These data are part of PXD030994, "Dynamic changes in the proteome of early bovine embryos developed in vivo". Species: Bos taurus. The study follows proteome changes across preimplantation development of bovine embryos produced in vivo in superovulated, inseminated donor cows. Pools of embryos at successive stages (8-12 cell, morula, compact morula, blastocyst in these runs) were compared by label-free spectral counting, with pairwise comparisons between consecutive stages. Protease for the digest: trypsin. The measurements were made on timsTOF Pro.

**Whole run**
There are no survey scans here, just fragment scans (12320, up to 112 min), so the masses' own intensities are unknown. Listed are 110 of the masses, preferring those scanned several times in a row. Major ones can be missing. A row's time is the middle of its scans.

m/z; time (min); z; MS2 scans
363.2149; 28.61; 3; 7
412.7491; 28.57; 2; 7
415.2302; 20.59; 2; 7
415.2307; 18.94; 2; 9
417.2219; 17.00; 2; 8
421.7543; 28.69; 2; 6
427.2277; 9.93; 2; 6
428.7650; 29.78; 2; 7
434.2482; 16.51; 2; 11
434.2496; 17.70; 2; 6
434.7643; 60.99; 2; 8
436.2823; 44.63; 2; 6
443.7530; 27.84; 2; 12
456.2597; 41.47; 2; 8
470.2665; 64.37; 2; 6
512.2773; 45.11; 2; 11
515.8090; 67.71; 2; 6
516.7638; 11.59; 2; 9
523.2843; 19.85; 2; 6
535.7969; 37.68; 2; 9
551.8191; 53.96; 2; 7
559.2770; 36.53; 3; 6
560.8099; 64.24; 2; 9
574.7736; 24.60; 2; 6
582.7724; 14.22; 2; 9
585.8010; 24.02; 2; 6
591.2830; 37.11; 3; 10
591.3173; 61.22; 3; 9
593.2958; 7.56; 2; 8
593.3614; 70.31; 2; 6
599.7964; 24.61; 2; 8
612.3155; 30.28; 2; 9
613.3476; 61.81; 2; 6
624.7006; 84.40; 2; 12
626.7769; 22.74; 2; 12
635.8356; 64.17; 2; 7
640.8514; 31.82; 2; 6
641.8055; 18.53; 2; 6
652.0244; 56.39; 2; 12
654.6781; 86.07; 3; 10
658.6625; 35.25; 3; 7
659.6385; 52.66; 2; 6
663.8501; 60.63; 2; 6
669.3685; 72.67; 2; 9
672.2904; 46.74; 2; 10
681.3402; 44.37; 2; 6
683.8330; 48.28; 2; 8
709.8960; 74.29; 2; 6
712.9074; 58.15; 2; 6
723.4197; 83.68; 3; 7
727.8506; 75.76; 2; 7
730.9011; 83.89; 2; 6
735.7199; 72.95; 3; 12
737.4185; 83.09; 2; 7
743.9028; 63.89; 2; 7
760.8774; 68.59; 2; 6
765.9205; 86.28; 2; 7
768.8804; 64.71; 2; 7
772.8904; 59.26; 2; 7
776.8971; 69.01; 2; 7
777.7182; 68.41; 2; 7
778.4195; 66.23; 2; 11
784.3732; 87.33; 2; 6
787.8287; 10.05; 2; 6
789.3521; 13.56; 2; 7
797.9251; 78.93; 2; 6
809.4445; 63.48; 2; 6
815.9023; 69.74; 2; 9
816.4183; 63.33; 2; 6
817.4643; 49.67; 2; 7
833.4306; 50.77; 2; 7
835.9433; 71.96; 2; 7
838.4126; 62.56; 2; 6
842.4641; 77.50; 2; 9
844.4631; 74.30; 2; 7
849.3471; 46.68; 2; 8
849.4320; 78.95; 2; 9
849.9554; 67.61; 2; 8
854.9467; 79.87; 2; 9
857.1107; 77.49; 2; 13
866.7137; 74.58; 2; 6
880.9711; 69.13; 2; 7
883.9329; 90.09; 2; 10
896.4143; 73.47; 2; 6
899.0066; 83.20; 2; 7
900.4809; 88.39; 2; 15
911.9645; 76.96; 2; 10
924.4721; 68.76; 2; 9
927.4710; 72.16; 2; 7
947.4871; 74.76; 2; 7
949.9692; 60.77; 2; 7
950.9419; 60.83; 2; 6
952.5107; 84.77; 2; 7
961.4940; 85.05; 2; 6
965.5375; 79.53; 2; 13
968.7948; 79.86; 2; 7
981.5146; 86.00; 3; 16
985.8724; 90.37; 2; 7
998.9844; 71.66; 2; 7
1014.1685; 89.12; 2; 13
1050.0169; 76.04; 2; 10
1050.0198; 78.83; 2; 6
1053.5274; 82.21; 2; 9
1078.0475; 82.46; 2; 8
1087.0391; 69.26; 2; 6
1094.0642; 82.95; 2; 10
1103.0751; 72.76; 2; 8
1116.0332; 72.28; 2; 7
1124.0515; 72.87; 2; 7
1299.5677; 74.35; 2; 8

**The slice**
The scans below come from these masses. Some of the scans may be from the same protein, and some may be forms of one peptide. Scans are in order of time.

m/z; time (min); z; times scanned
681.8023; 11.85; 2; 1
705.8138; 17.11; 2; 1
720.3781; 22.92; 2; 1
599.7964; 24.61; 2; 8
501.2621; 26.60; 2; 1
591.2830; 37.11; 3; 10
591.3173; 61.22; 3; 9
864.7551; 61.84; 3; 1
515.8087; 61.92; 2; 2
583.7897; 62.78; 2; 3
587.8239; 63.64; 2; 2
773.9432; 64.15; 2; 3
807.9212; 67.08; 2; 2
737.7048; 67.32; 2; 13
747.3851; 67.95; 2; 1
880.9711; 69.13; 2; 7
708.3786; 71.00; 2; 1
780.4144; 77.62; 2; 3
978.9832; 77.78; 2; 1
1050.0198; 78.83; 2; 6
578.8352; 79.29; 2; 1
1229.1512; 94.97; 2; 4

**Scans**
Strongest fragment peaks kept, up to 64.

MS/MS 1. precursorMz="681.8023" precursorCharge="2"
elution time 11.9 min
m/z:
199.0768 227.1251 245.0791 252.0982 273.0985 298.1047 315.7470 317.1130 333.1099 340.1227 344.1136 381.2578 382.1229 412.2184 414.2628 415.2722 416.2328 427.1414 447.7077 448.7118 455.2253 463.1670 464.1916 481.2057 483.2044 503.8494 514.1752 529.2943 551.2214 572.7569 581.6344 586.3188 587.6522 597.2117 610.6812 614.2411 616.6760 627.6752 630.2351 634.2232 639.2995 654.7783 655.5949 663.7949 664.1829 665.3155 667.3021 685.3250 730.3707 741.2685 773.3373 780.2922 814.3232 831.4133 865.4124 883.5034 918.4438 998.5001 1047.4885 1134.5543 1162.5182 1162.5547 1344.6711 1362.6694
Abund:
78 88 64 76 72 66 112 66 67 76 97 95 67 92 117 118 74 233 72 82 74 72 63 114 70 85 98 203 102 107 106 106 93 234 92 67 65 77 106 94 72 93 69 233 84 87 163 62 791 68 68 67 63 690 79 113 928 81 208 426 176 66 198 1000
Plausible peptides:
1) EADESTGSGDGPIK [firm]
From: Calmegin (CLGN, Q3SYT6)
Annotation:
b3-H2O 298.1047
y4 414.2628
b4-H2O 427.1414
b5-H2O 514.1752
y5 529.2943
y12-H2O++ 572.7569
y6 586.3188
y8 730.3707
y9 831.4133
y10 918.4438
y11 1047.4885
y12 1162.5182

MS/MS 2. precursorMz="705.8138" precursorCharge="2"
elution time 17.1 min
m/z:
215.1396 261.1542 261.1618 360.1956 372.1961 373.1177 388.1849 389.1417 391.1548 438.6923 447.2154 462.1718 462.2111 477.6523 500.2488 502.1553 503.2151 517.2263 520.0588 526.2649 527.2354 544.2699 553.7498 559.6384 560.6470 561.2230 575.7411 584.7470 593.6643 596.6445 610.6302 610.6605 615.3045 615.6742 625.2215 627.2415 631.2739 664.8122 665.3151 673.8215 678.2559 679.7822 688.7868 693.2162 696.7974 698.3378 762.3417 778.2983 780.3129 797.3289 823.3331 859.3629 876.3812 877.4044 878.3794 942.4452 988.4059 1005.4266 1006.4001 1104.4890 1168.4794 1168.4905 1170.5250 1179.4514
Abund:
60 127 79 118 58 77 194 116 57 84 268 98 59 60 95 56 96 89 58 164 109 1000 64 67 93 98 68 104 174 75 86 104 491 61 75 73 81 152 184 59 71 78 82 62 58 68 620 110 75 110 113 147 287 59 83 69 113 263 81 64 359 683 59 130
Plausible peptides:
1) EIYENM(ox)APGENK [firm]
From: 26S proteasome non-ATPase regulatory subunit 2 (PSMD2, P56701)
Annotation:
a2 215.1396
y2 261.1542
b3-H2O 388.1849
y8++ 438.6923
y4 447.2154
y9++ 503.2151
b4-H2O 517.2263
y5-H2O 526.2649
y5 544.2699
y10-H2O++ 575.7411
y10++ 584.7470
y6 615.3045
b5-H2O 631.2739
precursor-H2O++ 696.7974
y7-CH4SO 698.3378
y7 762.3417
b6-H2O 778.2983
y8-NH3 859.3629
y8 876.3812
y9-NH3 988.4059
y9 1005.4266
y10-CH4SO 1104.4890
y10 1168.4905

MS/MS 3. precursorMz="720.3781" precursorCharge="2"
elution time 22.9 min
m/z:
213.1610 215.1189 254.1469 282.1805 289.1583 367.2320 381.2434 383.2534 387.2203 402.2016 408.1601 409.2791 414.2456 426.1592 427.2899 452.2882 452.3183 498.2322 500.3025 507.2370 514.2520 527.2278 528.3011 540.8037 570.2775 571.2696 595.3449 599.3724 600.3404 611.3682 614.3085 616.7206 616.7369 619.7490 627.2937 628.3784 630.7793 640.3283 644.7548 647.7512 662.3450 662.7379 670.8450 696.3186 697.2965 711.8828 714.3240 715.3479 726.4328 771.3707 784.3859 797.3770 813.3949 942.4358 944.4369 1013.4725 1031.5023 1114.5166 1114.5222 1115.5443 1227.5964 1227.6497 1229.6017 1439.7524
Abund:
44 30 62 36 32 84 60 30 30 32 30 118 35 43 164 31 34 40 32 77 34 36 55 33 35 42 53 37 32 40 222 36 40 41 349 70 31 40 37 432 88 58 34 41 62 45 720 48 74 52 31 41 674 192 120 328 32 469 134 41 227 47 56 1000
Plausible peptides:
1) VILTAEVSGGSHGGR [firm]
From: Sortilin (SORT1, A0A3Q1MFM8)
Annotation:
b2 213.1610
y3 289.1583
b4-H2O 409.2791
b4 427.2899
y11-H2O++ 498.2322
y11++ 507.2370
y6 570.2775
y13++ 614.3085
y7 627.2937
y14-NH3++ 662.3450
y14++ 670.8450
y8-H2O 696.3186
y8-NH3 697.2965
precursor-NH3++ 711.8828
y8 714.3240
b7 726.4328
y9 813.3949
y10 942.4358
y11 1013.4725
y12 1114.5222
y13 1227.5964
precursor 1439.7524

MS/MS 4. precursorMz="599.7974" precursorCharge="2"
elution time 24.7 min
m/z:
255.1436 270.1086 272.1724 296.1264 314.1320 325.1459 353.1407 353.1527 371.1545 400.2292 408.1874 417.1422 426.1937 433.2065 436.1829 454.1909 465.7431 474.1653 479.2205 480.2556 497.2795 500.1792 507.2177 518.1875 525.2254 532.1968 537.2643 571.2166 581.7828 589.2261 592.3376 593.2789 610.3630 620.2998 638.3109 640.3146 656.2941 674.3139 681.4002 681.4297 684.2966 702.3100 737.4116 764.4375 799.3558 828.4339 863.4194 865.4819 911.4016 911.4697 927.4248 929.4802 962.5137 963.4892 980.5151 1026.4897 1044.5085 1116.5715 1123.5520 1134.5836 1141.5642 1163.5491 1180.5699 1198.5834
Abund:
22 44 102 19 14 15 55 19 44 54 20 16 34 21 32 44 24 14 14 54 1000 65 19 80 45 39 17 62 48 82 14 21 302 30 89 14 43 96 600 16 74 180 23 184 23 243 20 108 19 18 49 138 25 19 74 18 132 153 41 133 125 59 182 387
Plausible peptides:
1) GPDTM(ox)ALPQPR [firm]
From: Major vault protein (MVP, Q3SYU9)
Annotation:
y2-NH3 255.1436
b3 270.1086
y2 272.1724
internal PDT 314.1320
b4-H2O 353.1407
b4 371.1545
y3 400.2292
internal TM(ox)AL 433.2065
b5-CH4SO 454.1909
y4-NH3 480.2556
y4 497.2795
b5-H2O 500.1792
b5 518.1875
b6-CH4SO 525.2254
b6-H2O 571.2166
b6 589.2261
y5 610.3630
b7-CH4SO 638.3109
a7 674.3139
y6 681.4002
b7-H2O 684.2966
b7 702.3100
y7-CH4SO 764.4375
b8 799.3558
y7 828.4339
b9-CH4SO 863.4194
y8-CH4SO 865.4819
y8-H2O 911.4697
b9 927.4248
y8 929.4802
y9-CH4SO 980.5151
y9-H2O 1026.4897
y9 1044.5085
y10-H2O 1123.5520
y10 1141.5642
precursor 1198.5834

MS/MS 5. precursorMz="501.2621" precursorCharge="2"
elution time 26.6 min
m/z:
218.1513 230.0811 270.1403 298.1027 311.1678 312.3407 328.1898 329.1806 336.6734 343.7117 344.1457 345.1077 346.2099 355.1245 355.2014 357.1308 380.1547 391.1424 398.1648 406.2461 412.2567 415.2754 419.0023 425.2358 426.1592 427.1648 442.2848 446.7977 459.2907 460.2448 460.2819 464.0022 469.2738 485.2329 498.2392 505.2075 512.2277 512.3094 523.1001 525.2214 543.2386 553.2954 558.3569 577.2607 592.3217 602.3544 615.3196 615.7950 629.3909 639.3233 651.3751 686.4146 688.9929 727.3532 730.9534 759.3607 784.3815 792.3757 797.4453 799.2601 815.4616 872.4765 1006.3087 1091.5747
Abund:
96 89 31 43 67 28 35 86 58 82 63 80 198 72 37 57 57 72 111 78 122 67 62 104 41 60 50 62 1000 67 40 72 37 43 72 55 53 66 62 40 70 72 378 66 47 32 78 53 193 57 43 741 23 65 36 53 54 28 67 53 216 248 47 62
Plausible peptides:
1) EGEGAVLQAK [firm]
From: Major vault protein (MVP, Q3SYU9)
Annotation:
y2 218.1513
b3-H2O 298.1027
y3-NH3 329.1806
y7++ 343.7117
y3 346.2099
b4-H2O 355.1245
internal AVLQ 412.2567
b5-H2O 426.1592
y4 459.2907
b6-H2O 525.2214
b6 543.2386
y5 558.3569
y6 629.3909
y7 686.4146
b8 784.3815
y8-H2O 797.4453
y8 815.4616
y9 872.4765

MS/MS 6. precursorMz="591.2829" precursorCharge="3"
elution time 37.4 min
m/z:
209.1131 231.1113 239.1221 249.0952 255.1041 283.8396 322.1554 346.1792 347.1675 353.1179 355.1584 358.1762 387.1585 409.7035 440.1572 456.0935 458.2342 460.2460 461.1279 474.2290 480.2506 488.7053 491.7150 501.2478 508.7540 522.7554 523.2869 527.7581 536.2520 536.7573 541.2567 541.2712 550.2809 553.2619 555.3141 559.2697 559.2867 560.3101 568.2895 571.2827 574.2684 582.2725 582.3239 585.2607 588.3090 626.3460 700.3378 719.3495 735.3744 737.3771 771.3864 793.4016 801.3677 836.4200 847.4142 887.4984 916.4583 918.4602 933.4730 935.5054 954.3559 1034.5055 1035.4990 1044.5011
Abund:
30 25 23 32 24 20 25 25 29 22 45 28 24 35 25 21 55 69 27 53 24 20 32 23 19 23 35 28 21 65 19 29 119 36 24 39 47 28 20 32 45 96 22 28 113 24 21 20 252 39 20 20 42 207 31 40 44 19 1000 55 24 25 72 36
Plausible peptides: no reliable match

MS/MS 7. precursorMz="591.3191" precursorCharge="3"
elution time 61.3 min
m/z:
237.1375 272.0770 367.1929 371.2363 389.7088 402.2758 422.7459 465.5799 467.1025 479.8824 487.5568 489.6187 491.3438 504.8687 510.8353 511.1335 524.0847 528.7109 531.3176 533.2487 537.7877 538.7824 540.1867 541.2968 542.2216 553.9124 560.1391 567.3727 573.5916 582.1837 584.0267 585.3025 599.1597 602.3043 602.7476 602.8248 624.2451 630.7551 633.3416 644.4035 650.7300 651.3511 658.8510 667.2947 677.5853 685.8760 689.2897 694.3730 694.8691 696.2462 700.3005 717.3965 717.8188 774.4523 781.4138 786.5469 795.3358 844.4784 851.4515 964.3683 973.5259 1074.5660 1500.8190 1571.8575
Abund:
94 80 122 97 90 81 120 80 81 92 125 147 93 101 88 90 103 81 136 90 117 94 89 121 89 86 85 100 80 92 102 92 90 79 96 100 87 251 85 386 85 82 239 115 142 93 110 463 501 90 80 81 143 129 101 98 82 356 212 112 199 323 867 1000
Plausible peptides:
1) AEALAIETEAELERVK [firm]
From: Major vault protein (MVP, Q3SYU9)
Annotation:
b4-H2O 367.1929
y3 402.2758
y7++ 422.7459
y4 531.3176
y9++ 537.7877
precursor-H2O+++ 585.3025
y10++ 602.3043
y5 644.4035
y11++ 658.8510
y12++ 694.3730
y12++ iso1 694.8691
b8-H2O 781.4138
y7 844.4784
y8 973.5259
y9 1074.5660
y13 1500.8190
y14 1571.8575

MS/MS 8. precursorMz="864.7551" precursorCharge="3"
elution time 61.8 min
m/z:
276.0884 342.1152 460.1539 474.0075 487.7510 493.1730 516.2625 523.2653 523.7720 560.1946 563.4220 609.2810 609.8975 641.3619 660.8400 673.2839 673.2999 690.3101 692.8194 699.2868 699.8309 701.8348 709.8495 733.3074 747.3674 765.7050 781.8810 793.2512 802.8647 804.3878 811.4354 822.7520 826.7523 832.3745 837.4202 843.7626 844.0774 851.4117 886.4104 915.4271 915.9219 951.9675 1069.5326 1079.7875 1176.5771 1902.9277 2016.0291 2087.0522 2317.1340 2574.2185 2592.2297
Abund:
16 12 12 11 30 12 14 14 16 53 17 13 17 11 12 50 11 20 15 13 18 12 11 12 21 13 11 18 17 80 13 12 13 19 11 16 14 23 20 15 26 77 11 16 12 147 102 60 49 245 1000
Plausible peptides:
1) QM(ox)TEALGPSTIRDMAVAGPEM(ox)QVK [good]
From: Major vault protein (MVP, Q3SYU9)
Annotation:
y9++ 487.7510
y10++ 523.2653
y10++ iso1 523.7720
b5-NH3 560.1946
b6-NH3 673.2839
b6 690.3101
b13-H2O++ 699.8309
y6 747.3674
y7 804.3878
b17-NH3++ 886.4104
y18++ 951.9675
y11 1176.5771
y18 1902.9277
y19 2016.0291
y20 2087.0522
y22 2317.1340
precursor 2592.2297

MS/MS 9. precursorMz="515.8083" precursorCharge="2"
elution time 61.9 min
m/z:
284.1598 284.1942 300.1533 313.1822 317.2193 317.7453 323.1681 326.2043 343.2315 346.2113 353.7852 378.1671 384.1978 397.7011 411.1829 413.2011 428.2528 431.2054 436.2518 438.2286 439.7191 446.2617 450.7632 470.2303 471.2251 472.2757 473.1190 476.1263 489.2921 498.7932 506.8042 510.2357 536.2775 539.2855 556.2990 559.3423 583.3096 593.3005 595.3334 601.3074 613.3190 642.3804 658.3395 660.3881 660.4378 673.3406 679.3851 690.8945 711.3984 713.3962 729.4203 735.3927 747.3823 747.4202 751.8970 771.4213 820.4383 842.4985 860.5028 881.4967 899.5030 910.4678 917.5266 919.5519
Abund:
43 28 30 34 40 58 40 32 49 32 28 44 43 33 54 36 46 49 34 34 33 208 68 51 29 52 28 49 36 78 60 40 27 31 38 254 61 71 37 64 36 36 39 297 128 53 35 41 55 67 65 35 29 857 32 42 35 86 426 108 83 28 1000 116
Plausible peptides:
1) LGLSTLEGLK [firm]
From: TPD52 like 2 (TPD52L2, A0A3Q1MQD7)
Annotation:
b3 284.1942
internal LEG 300.1533
y3 317.2193
y4-H2O 428.2528
y4 446.2617
b5 472.2757
precursor-H2O++ 506.8042
y5 559.3423
y6-H2O 642.3804
y6 660.3881
y7-H2O 729.4203
y7 747.4202
b8 771.4213
y8-H2O 842.4985
y8 860.5028
y9-H2O 899.5030
y9 917.5266

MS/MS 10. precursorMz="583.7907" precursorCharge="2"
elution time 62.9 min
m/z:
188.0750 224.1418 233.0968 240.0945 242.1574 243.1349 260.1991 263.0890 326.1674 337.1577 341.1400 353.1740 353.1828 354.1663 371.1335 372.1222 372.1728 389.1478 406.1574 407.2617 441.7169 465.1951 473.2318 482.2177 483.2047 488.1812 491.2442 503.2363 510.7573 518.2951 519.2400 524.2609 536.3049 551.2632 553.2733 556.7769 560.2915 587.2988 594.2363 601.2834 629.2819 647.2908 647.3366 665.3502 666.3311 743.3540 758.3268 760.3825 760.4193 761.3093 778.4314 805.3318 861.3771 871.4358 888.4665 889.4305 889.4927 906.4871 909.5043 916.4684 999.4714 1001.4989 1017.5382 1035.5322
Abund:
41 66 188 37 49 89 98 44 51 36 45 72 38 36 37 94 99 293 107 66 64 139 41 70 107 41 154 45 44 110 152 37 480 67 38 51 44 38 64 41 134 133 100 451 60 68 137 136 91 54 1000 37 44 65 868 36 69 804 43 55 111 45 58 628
Plausible peptides:
1) MEQLEEFLK [firm]
From: Oocyte-expressed protein homolog (OOEP, A0JNQ6)
Annotation:
a2 233.0968
internal LE 243.1349
y2 260.1991
internal LEE-H2O 354.1663
b3-H2O 371.1335
b3-NH3 372.1222
internal LEE 372.1728
b3 389.1478
internal EEF 406.1574
y3 407.2617
y4-H2O 518.2951
internal LEEF 519.2400
y4 536.3049
y5-H2O 647.3366
y5 665.3502
y6-H2O 760.4193
y6 778.4314
y7-H2O 888.4665
y7 906.4871
y8 1035.5322

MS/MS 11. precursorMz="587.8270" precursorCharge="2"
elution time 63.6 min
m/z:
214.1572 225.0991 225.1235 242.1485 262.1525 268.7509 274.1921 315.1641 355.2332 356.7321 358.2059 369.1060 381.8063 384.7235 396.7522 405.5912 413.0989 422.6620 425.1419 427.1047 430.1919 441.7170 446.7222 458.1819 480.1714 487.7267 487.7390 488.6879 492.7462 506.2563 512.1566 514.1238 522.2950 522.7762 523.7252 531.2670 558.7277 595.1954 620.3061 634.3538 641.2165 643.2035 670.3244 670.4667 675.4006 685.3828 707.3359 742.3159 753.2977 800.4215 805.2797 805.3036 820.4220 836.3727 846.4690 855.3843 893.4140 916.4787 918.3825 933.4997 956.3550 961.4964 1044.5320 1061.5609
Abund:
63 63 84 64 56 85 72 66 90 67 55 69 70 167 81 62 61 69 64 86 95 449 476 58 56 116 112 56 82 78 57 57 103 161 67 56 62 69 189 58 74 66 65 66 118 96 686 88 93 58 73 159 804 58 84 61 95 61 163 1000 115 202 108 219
Plausible peptides:
1) IQLISNMLDK [firm]
From: Phosphoglycerate kinase 1 (PGK1, Q3T0P6)
Annotation:
a2 214.1572
b2-NH3 225.1235
b2 242.1485
internal ISN 315.1641
b3 355.2332
y4 506.2563
y9-NH3++ 522.7762
y5 620.3061
y6 707.3359
b7 800.4215
y7 820.4220
y8-NH3 916.4787
y8 933.4997
y9-NH3 1044.5320
y9 1061.5609

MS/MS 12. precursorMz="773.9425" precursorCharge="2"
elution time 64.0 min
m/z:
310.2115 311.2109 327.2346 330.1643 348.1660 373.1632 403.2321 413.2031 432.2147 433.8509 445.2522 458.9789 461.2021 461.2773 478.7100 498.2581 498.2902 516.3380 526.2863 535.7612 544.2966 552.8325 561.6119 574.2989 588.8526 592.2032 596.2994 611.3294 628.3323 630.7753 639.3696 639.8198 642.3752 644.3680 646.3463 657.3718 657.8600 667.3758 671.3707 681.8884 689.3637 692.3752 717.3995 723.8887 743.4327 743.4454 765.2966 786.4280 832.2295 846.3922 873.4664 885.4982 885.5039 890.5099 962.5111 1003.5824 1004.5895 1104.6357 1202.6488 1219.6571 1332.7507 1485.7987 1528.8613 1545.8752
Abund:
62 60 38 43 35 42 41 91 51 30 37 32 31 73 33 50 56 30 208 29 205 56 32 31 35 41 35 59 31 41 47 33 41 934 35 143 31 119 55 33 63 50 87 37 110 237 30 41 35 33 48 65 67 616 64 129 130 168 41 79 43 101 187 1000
Plausible peptides:
1) LTLDTIFVPNTGKK [firm]
From: Non-selective voltage-gated ion channel VDAC3 (VDAC3, Q9MZ13)
Annotation:
b3-H2O 310.2115
internal TLD 330.1643
internal TIFV 461.2773
b5-H2O 526.2863
b5 544.2966
y10++ 552.8325
b6-H2O 639.3696
y6 644.3680
b6 657.3718
b13-NH3++ 692.3752
y13++ 717.3995
y7 743.4454
b7-H2O 786.4280
y8-NH3 873.4664
b8-H2O 885.5039
y8 890.5099
y9 1003.5824
y9 iso1 1004.5895
y10 1104.6357
y11-NH3 1202.6488
y11 1219.6571
y12 1332.7507

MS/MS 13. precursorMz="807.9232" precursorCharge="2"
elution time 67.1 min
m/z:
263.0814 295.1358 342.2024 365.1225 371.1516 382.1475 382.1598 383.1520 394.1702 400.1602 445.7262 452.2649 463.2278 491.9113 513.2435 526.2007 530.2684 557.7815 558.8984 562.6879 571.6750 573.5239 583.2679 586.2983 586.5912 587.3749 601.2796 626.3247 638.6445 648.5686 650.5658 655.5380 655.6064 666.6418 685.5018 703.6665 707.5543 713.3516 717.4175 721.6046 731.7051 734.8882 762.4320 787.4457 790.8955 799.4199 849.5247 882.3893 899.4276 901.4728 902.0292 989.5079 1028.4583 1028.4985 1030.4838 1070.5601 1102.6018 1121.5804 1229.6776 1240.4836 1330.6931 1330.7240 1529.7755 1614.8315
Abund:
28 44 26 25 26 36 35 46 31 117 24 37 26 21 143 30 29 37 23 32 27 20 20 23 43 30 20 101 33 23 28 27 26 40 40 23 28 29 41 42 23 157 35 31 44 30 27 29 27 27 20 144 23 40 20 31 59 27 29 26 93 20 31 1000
Plausible peptides:
1) FHDIISDAEIEVVK [firm]
From: Prolyl 4-hydroxylase subunit alpha-1 (P4HA1, Q1RMU3)
Annotation:
internal DII 342.2024
b3-H2O 382.1475
b3 400.1602
b4 513.2435
y5 587.3749
b5 626.3247
b6 713.3516
y7 787.4457
precursor-NH3++ 799.4199
b8 899.4276
y9 989.5079
b9 1028.4583
y10 1102.6018
y12 1330.7240
precursor 1614.8315

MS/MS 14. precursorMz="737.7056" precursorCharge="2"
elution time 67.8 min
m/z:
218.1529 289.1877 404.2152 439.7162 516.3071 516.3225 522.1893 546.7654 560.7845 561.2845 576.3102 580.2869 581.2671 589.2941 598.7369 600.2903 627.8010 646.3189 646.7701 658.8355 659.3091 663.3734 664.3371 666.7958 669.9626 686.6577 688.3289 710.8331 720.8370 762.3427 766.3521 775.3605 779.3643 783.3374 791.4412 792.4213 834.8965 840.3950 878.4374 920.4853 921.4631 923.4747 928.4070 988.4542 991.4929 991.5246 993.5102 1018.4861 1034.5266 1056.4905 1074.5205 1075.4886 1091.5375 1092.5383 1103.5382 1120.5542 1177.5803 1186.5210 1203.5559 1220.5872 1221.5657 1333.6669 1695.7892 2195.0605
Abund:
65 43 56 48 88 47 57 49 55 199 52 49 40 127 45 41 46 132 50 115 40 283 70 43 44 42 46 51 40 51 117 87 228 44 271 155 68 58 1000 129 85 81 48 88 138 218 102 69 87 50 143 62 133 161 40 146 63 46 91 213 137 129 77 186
Plausible peptides: not identified
A peptide near this m/z would explain some peaks: LGEHNIDVLEGNEQFINAAK/3 at m/z 737.71, with y3 289.1877, b6 664.3371, b7 779.3643, y7 791.4412, b8 878.4374, y8 920.4853, b9 991.5246, y9 1034.5266, b11 1177.5803, y11 1220.5872, y12 1333.6669, b15 1695.7892

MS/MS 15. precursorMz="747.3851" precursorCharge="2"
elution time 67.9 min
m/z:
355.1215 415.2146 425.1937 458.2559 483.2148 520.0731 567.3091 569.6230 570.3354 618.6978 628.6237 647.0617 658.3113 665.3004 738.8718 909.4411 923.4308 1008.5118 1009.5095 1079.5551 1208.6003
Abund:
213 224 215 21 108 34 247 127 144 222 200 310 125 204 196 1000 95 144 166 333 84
Plausible peptides:
1) ALTEAVMFDNAIAK [good]
From: alkaline phosphatase (LOC516378, E1BJE3)
Annotation:
b4 415.2146
b6-H2O 567.3091
precursor-NH3++ 738.8718
y8 909.4411
y9 1008.5118
y9 iso1 1009.5095
y10 1079.5551
y11 1208.6003

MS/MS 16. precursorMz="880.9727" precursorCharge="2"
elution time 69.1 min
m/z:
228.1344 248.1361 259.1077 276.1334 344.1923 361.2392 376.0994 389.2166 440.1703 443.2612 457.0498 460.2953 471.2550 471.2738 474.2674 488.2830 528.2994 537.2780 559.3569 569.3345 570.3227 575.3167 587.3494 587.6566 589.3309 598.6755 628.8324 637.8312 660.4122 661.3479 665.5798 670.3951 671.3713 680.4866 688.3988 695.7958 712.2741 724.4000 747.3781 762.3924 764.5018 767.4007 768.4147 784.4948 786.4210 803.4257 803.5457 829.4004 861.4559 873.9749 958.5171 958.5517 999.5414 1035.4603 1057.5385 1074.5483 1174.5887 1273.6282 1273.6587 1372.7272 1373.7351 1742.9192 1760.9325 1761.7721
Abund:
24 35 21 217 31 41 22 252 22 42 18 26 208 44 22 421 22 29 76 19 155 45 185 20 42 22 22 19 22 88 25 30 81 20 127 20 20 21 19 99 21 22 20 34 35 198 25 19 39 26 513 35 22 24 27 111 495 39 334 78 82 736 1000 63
Plausible peptides:
1) QFIVVTDPVTNEGTLK [firm]
From: Cadherin-1 (CDH1, Q6R8F2)
Annotation:
a2 248.1361
b2-NH3 259.1077
b2 276.1334
y3 361.2392
b3 389.2166
b4-NH3 471.2550
b4 488.2830
y10++ 537.2780
a5 559.3569
b5-H2O 569.3345
b5-NH3 570.3227
b5 587.3494
y6 661.3479
b6-H2O 670.3951
b6-NH3 671.3713
b6 688.3988
y7 762.3924
b7 803.4257
y8 861.4559
y9 958.5171
b9 999.5414
y11 1174.5887
y12 1273.6587
y13 1372.7272
y13 iso1 1373.7351
precursor 1760.9325

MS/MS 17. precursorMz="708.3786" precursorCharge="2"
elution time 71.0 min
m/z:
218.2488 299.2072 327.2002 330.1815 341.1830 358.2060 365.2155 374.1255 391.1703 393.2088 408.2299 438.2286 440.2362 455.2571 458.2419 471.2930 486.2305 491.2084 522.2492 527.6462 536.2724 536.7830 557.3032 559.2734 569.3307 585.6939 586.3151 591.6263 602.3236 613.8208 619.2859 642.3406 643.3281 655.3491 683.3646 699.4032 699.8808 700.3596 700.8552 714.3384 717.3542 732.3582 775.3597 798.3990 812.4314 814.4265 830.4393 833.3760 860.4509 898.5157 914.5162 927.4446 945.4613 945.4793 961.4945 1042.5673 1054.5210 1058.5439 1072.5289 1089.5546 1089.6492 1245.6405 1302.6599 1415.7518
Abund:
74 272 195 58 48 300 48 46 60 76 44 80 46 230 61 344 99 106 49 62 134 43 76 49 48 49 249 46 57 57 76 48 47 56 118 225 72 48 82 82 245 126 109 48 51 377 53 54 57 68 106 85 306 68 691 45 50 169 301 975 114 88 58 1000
Plausible peptides:
1) LGGVQFDIDLPNK [firm]
From: Copper transport protein ATOX1 (ATOX1, Q3T0E0)
Annotation:
a4 299.2072
b4 327.2002
y3-NH3 341.1830
y3 358.2060
b5-NH3 438.2286
b5 455.2571
y4 471.2930
internal FDID 491.2084
y9-H2O++ 536.2724
y5 586.3151
b6 602.3236
y6 699.4032
b7 717.3542
b8-H2O 812.4314
y7 814.4265
b8 830.4393
b9-H2O 927.4446
b9 945.4613
y8 961.4945
b10 1058.5439
y9-NH3 1072.5289
y9 1089.5546
y11 1245.6405
y12 1302.6599
precursor 1415.7518

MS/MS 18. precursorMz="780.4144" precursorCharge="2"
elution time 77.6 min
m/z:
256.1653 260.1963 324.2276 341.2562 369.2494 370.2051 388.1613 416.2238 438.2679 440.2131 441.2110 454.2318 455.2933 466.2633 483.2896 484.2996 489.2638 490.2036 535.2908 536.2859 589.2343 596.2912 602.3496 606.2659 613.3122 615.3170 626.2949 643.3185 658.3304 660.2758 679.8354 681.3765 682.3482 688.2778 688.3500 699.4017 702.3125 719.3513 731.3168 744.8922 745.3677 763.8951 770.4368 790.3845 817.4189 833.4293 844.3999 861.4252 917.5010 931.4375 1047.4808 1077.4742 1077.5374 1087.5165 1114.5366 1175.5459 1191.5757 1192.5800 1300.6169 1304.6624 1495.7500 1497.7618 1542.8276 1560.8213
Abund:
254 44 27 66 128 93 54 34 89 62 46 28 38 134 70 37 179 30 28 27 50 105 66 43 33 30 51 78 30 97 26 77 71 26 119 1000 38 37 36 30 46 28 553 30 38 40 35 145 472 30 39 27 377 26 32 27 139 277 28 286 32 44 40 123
Plausible peptides:
1) ALALNC(cam)FAPINDLK [firm]
From: E3 ubiquitin-protein ligase UHRF1 (UHRF1, A7E320)
Annotation:
b3 256.1653
y2 260.1963
b4 369.2494
internal LNC(cam) 388.1613
internal PIND 440.2131
a5 455.2933
b5-NH3 466.2633
b5 483.2896
y4 489.2638
y10++ 596.2912
y5 602.3496
b6-NH3 626.2949
b6 643.3185
y12-NH3++ 679.8354
y12++ 688.3500
y6 699.4017
y13++ 744.8922
y7 770.4368
b7 790.3845
a8 833.4293
b8-NH3 844.3999
b8 861.4252
y8 917.5010
y9 1077.5374
y10 1191.5757
b12 1300.6169
y11 1304.6624

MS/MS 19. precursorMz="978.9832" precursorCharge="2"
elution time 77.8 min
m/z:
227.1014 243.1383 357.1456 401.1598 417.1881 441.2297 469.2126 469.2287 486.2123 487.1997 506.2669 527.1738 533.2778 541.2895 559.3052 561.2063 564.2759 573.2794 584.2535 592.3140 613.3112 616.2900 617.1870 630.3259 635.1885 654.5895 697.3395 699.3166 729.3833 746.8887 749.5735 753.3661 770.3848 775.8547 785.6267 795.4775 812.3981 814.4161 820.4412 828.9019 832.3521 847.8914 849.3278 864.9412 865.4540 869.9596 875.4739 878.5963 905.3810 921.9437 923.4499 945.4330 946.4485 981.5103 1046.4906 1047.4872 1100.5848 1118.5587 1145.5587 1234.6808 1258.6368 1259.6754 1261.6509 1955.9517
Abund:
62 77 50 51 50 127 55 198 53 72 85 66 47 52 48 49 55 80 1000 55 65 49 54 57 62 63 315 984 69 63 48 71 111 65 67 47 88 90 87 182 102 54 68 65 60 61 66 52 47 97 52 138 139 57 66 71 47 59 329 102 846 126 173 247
Plausible peptides:
1) RGNEDIM(ox)ITVIPEEIDP [good]
From: Serine protease HTRA1 (HTRA1, F1N152)
Annotation:
internal PE 227.1014
internal IPEE 469.2287
internal EEID 487.1997
b10-H2O++ 564.2759
b10++ 573.2794
y5-H2O 584.2535
y6 699.3166
y7 812.3981
b7 832.3521
b8 945.4330
b9 1046.4906
b9 iso1 1047.4872
b10 1145.5587
b11 1258.6368

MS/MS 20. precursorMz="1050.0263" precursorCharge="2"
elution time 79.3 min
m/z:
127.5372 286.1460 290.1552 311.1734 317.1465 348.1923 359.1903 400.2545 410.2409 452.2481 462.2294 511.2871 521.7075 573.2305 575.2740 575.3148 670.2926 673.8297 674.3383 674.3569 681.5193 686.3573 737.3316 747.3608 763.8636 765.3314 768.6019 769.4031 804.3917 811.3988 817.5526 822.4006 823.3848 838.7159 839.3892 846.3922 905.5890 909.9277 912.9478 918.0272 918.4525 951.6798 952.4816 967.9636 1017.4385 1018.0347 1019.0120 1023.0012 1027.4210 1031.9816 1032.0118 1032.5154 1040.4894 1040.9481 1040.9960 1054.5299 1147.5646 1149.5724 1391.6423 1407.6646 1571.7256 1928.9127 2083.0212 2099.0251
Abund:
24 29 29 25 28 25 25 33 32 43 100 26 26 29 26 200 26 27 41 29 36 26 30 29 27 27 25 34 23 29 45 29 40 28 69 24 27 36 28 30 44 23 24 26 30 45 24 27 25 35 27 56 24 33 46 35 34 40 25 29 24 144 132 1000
Plausible peptides:
1) AVIGSTYM(ox)LTQDEVLWEK [good]
From: Major vault protein (MVP, Q3SYU9)
Annotation:
internal IGST 359.1903
b5-H2O 410.2409
y3 462.2294
b6-H2O 511.2871
y4 575.3148
b7-H2O 674.3569
a8 811.3988
b8 839.3892
y7 918.4525
b9 952.4816
precursor-H2O++ 1040.9960
y9 1147.5646
y11 1407.6646
y16 1928.9127
precursor 2099.0251

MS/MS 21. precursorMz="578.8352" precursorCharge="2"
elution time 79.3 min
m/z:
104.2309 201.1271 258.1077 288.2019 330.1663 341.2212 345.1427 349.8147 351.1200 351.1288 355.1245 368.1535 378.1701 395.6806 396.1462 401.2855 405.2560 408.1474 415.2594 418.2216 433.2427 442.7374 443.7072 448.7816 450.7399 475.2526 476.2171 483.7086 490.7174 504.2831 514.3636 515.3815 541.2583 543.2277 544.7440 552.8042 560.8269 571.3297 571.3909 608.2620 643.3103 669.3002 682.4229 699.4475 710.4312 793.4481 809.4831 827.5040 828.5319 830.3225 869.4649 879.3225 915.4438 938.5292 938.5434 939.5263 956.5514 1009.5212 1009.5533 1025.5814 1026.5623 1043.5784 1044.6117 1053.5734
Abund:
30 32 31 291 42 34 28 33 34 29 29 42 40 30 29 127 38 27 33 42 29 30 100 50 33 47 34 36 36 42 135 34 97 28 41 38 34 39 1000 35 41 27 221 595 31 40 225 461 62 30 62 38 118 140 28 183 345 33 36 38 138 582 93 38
Plausible peptides:
1) LSEQQGLLLR [firm]
From: Major vault protein (MVP, Q3SYU9)
Annotation:
b2 201.1271
internal EQ 258.1077
y2 288.2019
b3 330.1663
y3 401.2855
y4 514.3636
y5 571.3909
b6 643.3103
y6-NH3 682.4229
y6 699.4475
y7 827.5040
b8 869.4649
y8-H2O 938.5434
y8-NH3 939.5263
y8 956.5514
y9-H2O 1025.5814
y9-NH3 1026.5623
y9 1043.5784

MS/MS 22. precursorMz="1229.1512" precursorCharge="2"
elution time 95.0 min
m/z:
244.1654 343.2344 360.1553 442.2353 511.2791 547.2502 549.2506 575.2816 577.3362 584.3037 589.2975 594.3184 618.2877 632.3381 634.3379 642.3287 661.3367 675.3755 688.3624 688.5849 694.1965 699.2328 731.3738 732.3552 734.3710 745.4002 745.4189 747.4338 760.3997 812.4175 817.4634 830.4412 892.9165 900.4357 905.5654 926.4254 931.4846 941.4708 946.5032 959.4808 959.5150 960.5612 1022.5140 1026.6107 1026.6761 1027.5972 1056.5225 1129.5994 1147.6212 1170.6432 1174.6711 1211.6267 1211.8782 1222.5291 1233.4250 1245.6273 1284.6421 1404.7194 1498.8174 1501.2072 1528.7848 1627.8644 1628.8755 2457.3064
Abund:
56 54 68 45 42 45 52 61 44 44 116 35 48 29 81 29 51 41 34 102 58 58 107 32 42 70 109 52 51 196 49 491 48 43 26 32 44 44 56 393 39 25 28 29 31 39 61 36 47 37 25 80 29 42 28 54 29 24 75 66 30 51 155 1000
Plausible peptides:
1) IAAFADAAVEPIDFPLAPAYAVPK [firm]
From: Acetyl-CoA acetyltransferase, mitochondrial (ACAT1, Q29RZ0)
Annotation:
y2 244.1654
y3 343.2344
internal DFP 360.1553
y5 577.3362
b6 589.2975
b7-H2O 642.3287
b8 731.3738
y7 745.4189
b9-H2O 812.4175
b9 830.4412
a10 931.4846
b10-H2O 941.4708
b10 959.4808
y10 1026.6107
b11 1056.5225
b13 1284.6421
y14 1498.8174
b15 1528.7848
y15 1627.8644
precursor 2457.3064

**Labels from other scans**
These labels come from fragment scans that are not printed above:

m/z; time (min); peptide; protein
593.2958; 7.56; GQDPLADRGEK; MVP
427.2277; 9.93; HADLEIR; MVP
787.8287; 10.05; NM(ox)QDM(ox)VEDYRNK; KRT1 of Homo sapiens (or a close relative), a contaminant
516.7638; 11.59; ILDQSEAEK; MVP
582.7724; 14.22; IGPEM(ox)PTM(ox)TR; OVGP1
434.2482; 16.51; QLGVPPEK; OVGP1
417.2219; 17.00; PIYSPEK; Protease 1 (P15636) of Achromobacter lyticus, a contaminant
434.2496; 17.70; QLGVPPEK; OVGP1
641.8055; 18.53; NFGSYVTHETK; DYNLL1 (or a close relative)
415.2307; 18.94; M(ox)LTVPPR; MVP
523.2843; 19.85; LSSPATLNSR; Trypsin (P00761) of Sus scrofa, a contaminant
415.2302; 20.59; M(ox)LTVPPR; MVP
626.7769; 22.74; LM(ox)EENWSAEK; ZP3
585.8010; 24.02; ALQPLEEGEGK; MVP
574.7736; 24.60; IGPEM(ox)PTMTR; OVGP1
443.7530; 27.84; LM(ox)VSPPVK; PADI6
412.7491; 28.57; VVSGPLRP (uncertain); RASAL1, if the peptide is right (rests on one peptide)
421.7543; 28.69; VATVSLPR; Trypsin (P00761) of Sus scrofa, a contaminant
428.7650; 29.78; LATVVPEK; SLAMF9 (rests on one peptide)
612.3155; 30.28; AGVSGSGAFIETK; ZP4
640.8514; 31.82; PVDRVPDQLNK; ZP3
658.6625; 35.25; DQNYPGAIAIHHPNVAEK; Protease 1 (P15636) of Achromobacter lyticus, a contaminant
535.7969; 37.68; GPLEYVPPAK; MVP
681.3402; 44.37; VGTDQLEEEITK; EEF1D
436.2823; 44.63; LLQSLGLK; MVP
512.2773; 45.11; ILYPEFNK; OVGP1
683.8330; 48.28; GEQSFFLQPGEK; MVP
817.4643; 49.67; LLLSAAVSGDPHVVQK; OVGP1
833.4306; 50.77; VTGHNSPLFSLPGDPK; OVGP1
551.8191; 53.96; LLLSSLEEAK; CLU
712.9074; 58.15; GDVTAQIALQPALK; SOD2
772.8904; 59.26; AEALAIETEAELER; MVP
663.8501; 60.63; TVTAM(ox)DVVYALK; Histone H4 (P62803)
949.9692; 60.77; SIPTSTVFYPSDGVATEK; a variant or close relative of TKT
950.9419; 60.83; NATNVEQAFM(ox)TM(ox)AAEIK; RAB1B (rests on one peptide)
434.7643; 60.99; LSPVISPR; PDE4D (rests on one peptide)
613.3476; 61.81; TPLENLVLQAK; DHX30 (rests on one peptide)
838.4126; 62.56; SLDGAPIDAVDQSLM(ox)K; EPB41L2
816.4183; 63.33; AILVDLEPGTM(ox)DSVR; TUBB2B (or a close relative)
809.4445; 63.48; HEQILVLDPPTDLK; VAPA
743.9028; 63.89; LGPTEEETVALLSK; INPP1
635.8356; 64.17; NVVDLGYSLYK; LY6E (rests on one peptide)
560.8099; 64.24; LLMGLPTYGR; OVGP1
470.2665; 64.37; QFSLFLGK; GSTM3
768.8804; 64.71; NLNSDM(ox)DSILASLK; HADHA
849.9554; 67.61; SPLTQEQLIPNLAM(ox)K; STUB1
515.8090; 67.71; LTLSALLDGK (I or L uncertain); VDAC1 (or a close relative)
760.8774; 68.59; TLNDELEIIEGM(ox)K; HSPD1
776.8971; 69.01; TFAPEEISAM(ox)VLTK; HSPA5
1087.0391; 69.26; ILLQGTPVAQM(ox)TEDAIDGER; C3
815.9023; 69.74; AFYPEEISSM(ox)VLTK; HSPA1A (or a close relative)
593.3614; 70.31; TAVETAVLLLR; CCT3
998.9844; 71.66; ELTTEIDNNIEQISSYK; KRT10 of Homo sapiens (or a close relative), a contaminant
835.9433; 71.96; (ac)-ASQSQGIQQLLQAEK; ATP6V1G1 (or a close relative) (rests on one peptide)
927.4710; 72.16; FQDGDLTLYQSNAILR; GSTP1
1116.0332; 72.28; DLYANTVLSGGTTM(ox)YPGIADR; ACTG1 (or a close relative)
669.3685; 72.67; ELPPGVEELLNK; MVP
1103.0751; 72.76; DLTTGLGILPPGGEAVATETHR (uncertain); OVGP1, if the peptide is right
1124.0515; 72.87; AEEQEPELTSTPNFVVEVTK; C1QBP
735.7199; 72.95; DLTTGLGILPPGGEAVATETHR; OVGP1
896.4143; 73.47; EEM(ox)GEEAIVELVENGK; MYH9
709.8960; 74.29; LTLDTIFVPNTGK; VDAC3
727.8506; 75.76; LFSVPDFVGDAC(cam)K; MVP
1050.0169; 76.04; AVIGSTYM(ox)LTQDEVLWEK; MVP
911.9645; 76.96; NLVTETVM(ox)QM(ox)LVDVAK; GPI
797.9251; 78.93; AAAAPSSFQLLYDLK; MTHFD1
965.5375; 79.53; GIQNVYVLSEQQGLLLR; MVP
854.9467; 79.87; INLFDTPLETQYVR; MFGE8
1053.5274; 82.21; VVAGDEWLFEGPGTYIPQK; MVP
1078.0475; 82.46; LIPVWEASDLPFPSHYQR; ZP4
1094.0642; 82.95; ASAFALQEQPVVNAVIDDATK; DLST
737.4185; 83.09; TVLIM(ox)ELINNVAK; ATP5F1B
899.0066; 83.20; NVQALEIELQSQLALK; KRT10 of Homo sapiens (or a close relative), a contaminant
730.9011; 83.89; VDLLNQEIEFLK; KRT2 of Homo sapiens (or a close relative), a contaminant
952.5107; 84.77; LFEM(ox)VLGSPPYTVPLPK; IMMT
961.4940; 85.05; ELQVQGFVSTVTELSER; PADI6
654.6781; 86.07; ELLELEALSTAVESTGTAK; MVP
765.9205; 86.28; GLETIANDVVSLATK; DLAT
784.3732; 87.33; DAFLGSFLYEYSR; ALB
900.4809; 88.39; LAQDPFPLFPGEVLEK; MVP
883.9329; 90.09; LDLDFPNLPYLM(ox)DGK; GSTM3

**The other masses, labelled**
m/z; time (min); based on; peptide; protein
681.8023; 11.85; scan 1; EADESTGSGDGPIK; CLGN
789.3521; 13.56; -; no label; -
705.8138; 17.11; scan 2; EIYENM(ox)APGENK; PSMD2
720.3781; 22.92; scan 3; VILTAEVSGGSHGGR; SORT1
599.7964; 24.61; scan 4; GPDTM(ox)ALPQPR; MVP
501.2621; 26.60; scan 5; EGEGAVLQAK; MVP
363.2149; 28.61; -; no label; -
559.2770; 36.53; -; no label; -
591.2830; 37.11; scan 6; no label; -
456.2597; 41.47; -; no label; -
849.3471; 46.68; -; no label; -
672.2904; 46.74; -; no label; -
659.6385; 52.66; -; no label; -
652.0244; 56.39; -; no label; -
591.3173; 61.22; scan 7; AEALAIETEAELERVK; MVP
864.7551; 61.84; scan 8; QM(ox)TEALGPSTIRDMAVAGPEM(ox)QVK; MVP
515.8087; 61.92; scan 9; LGLSTLEGLK; TPD52L2
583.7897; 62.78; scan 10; MEQLEEFLK; OOEP
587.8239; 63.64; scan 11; IQLISNMLDK; PGK1
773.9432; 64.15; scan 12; LTLDTIFVPNTGKK; VDAC3
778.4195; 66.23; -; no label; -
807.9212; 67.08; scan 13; FHDIISDAEIEVVK; P4HA1
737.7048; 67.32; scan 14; no label; -
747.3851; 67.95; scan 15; ALTEAVMFDNAIAK; alkaline phosphatase (E1BJE3)
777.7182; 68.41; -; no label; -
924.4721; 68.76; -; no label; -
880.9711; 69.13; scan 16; QFIVVTDPVTNEGTLK; CDH1
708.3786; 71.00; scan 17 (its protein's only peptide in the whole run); LGGVQFDIDLPNK; ATOX1 (rests on one peptide)
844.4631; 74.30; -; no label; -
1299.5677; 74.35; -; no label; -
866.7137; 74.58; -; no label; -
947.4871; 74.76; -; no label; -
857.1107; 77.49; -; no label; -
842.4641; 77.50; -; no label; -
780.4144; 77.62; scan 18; ALALNC(cam)FAPINDLK; UHRF1
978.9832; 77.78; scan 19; RGNEDIM(ox)ITVIPEEIDP; HTRA1
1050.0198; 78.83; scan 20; AVIGSTYM(ox)LTQDEVLWEK; MVP
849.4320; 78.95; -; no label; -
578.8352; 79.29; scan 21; LSEQQGLLLR; MVP
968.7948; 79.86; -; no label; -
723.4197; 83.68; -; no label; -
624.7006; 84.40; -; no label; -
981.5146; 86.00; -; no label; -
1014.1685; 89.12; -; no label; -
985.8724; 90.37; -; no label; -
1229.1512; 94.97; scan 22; IAAFADAAVEPIDFPLAPAYAVPK; ACAT1

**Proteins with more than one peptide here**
- Scans 4, 5, 7, 8, 20 and 21: 6 peptides of Major vault protein (MVP, Q3SYU9). These scans cover residues 326-335, 400-417, 613-623, 736-745, 748-763 and 797-820 of its 890 residues.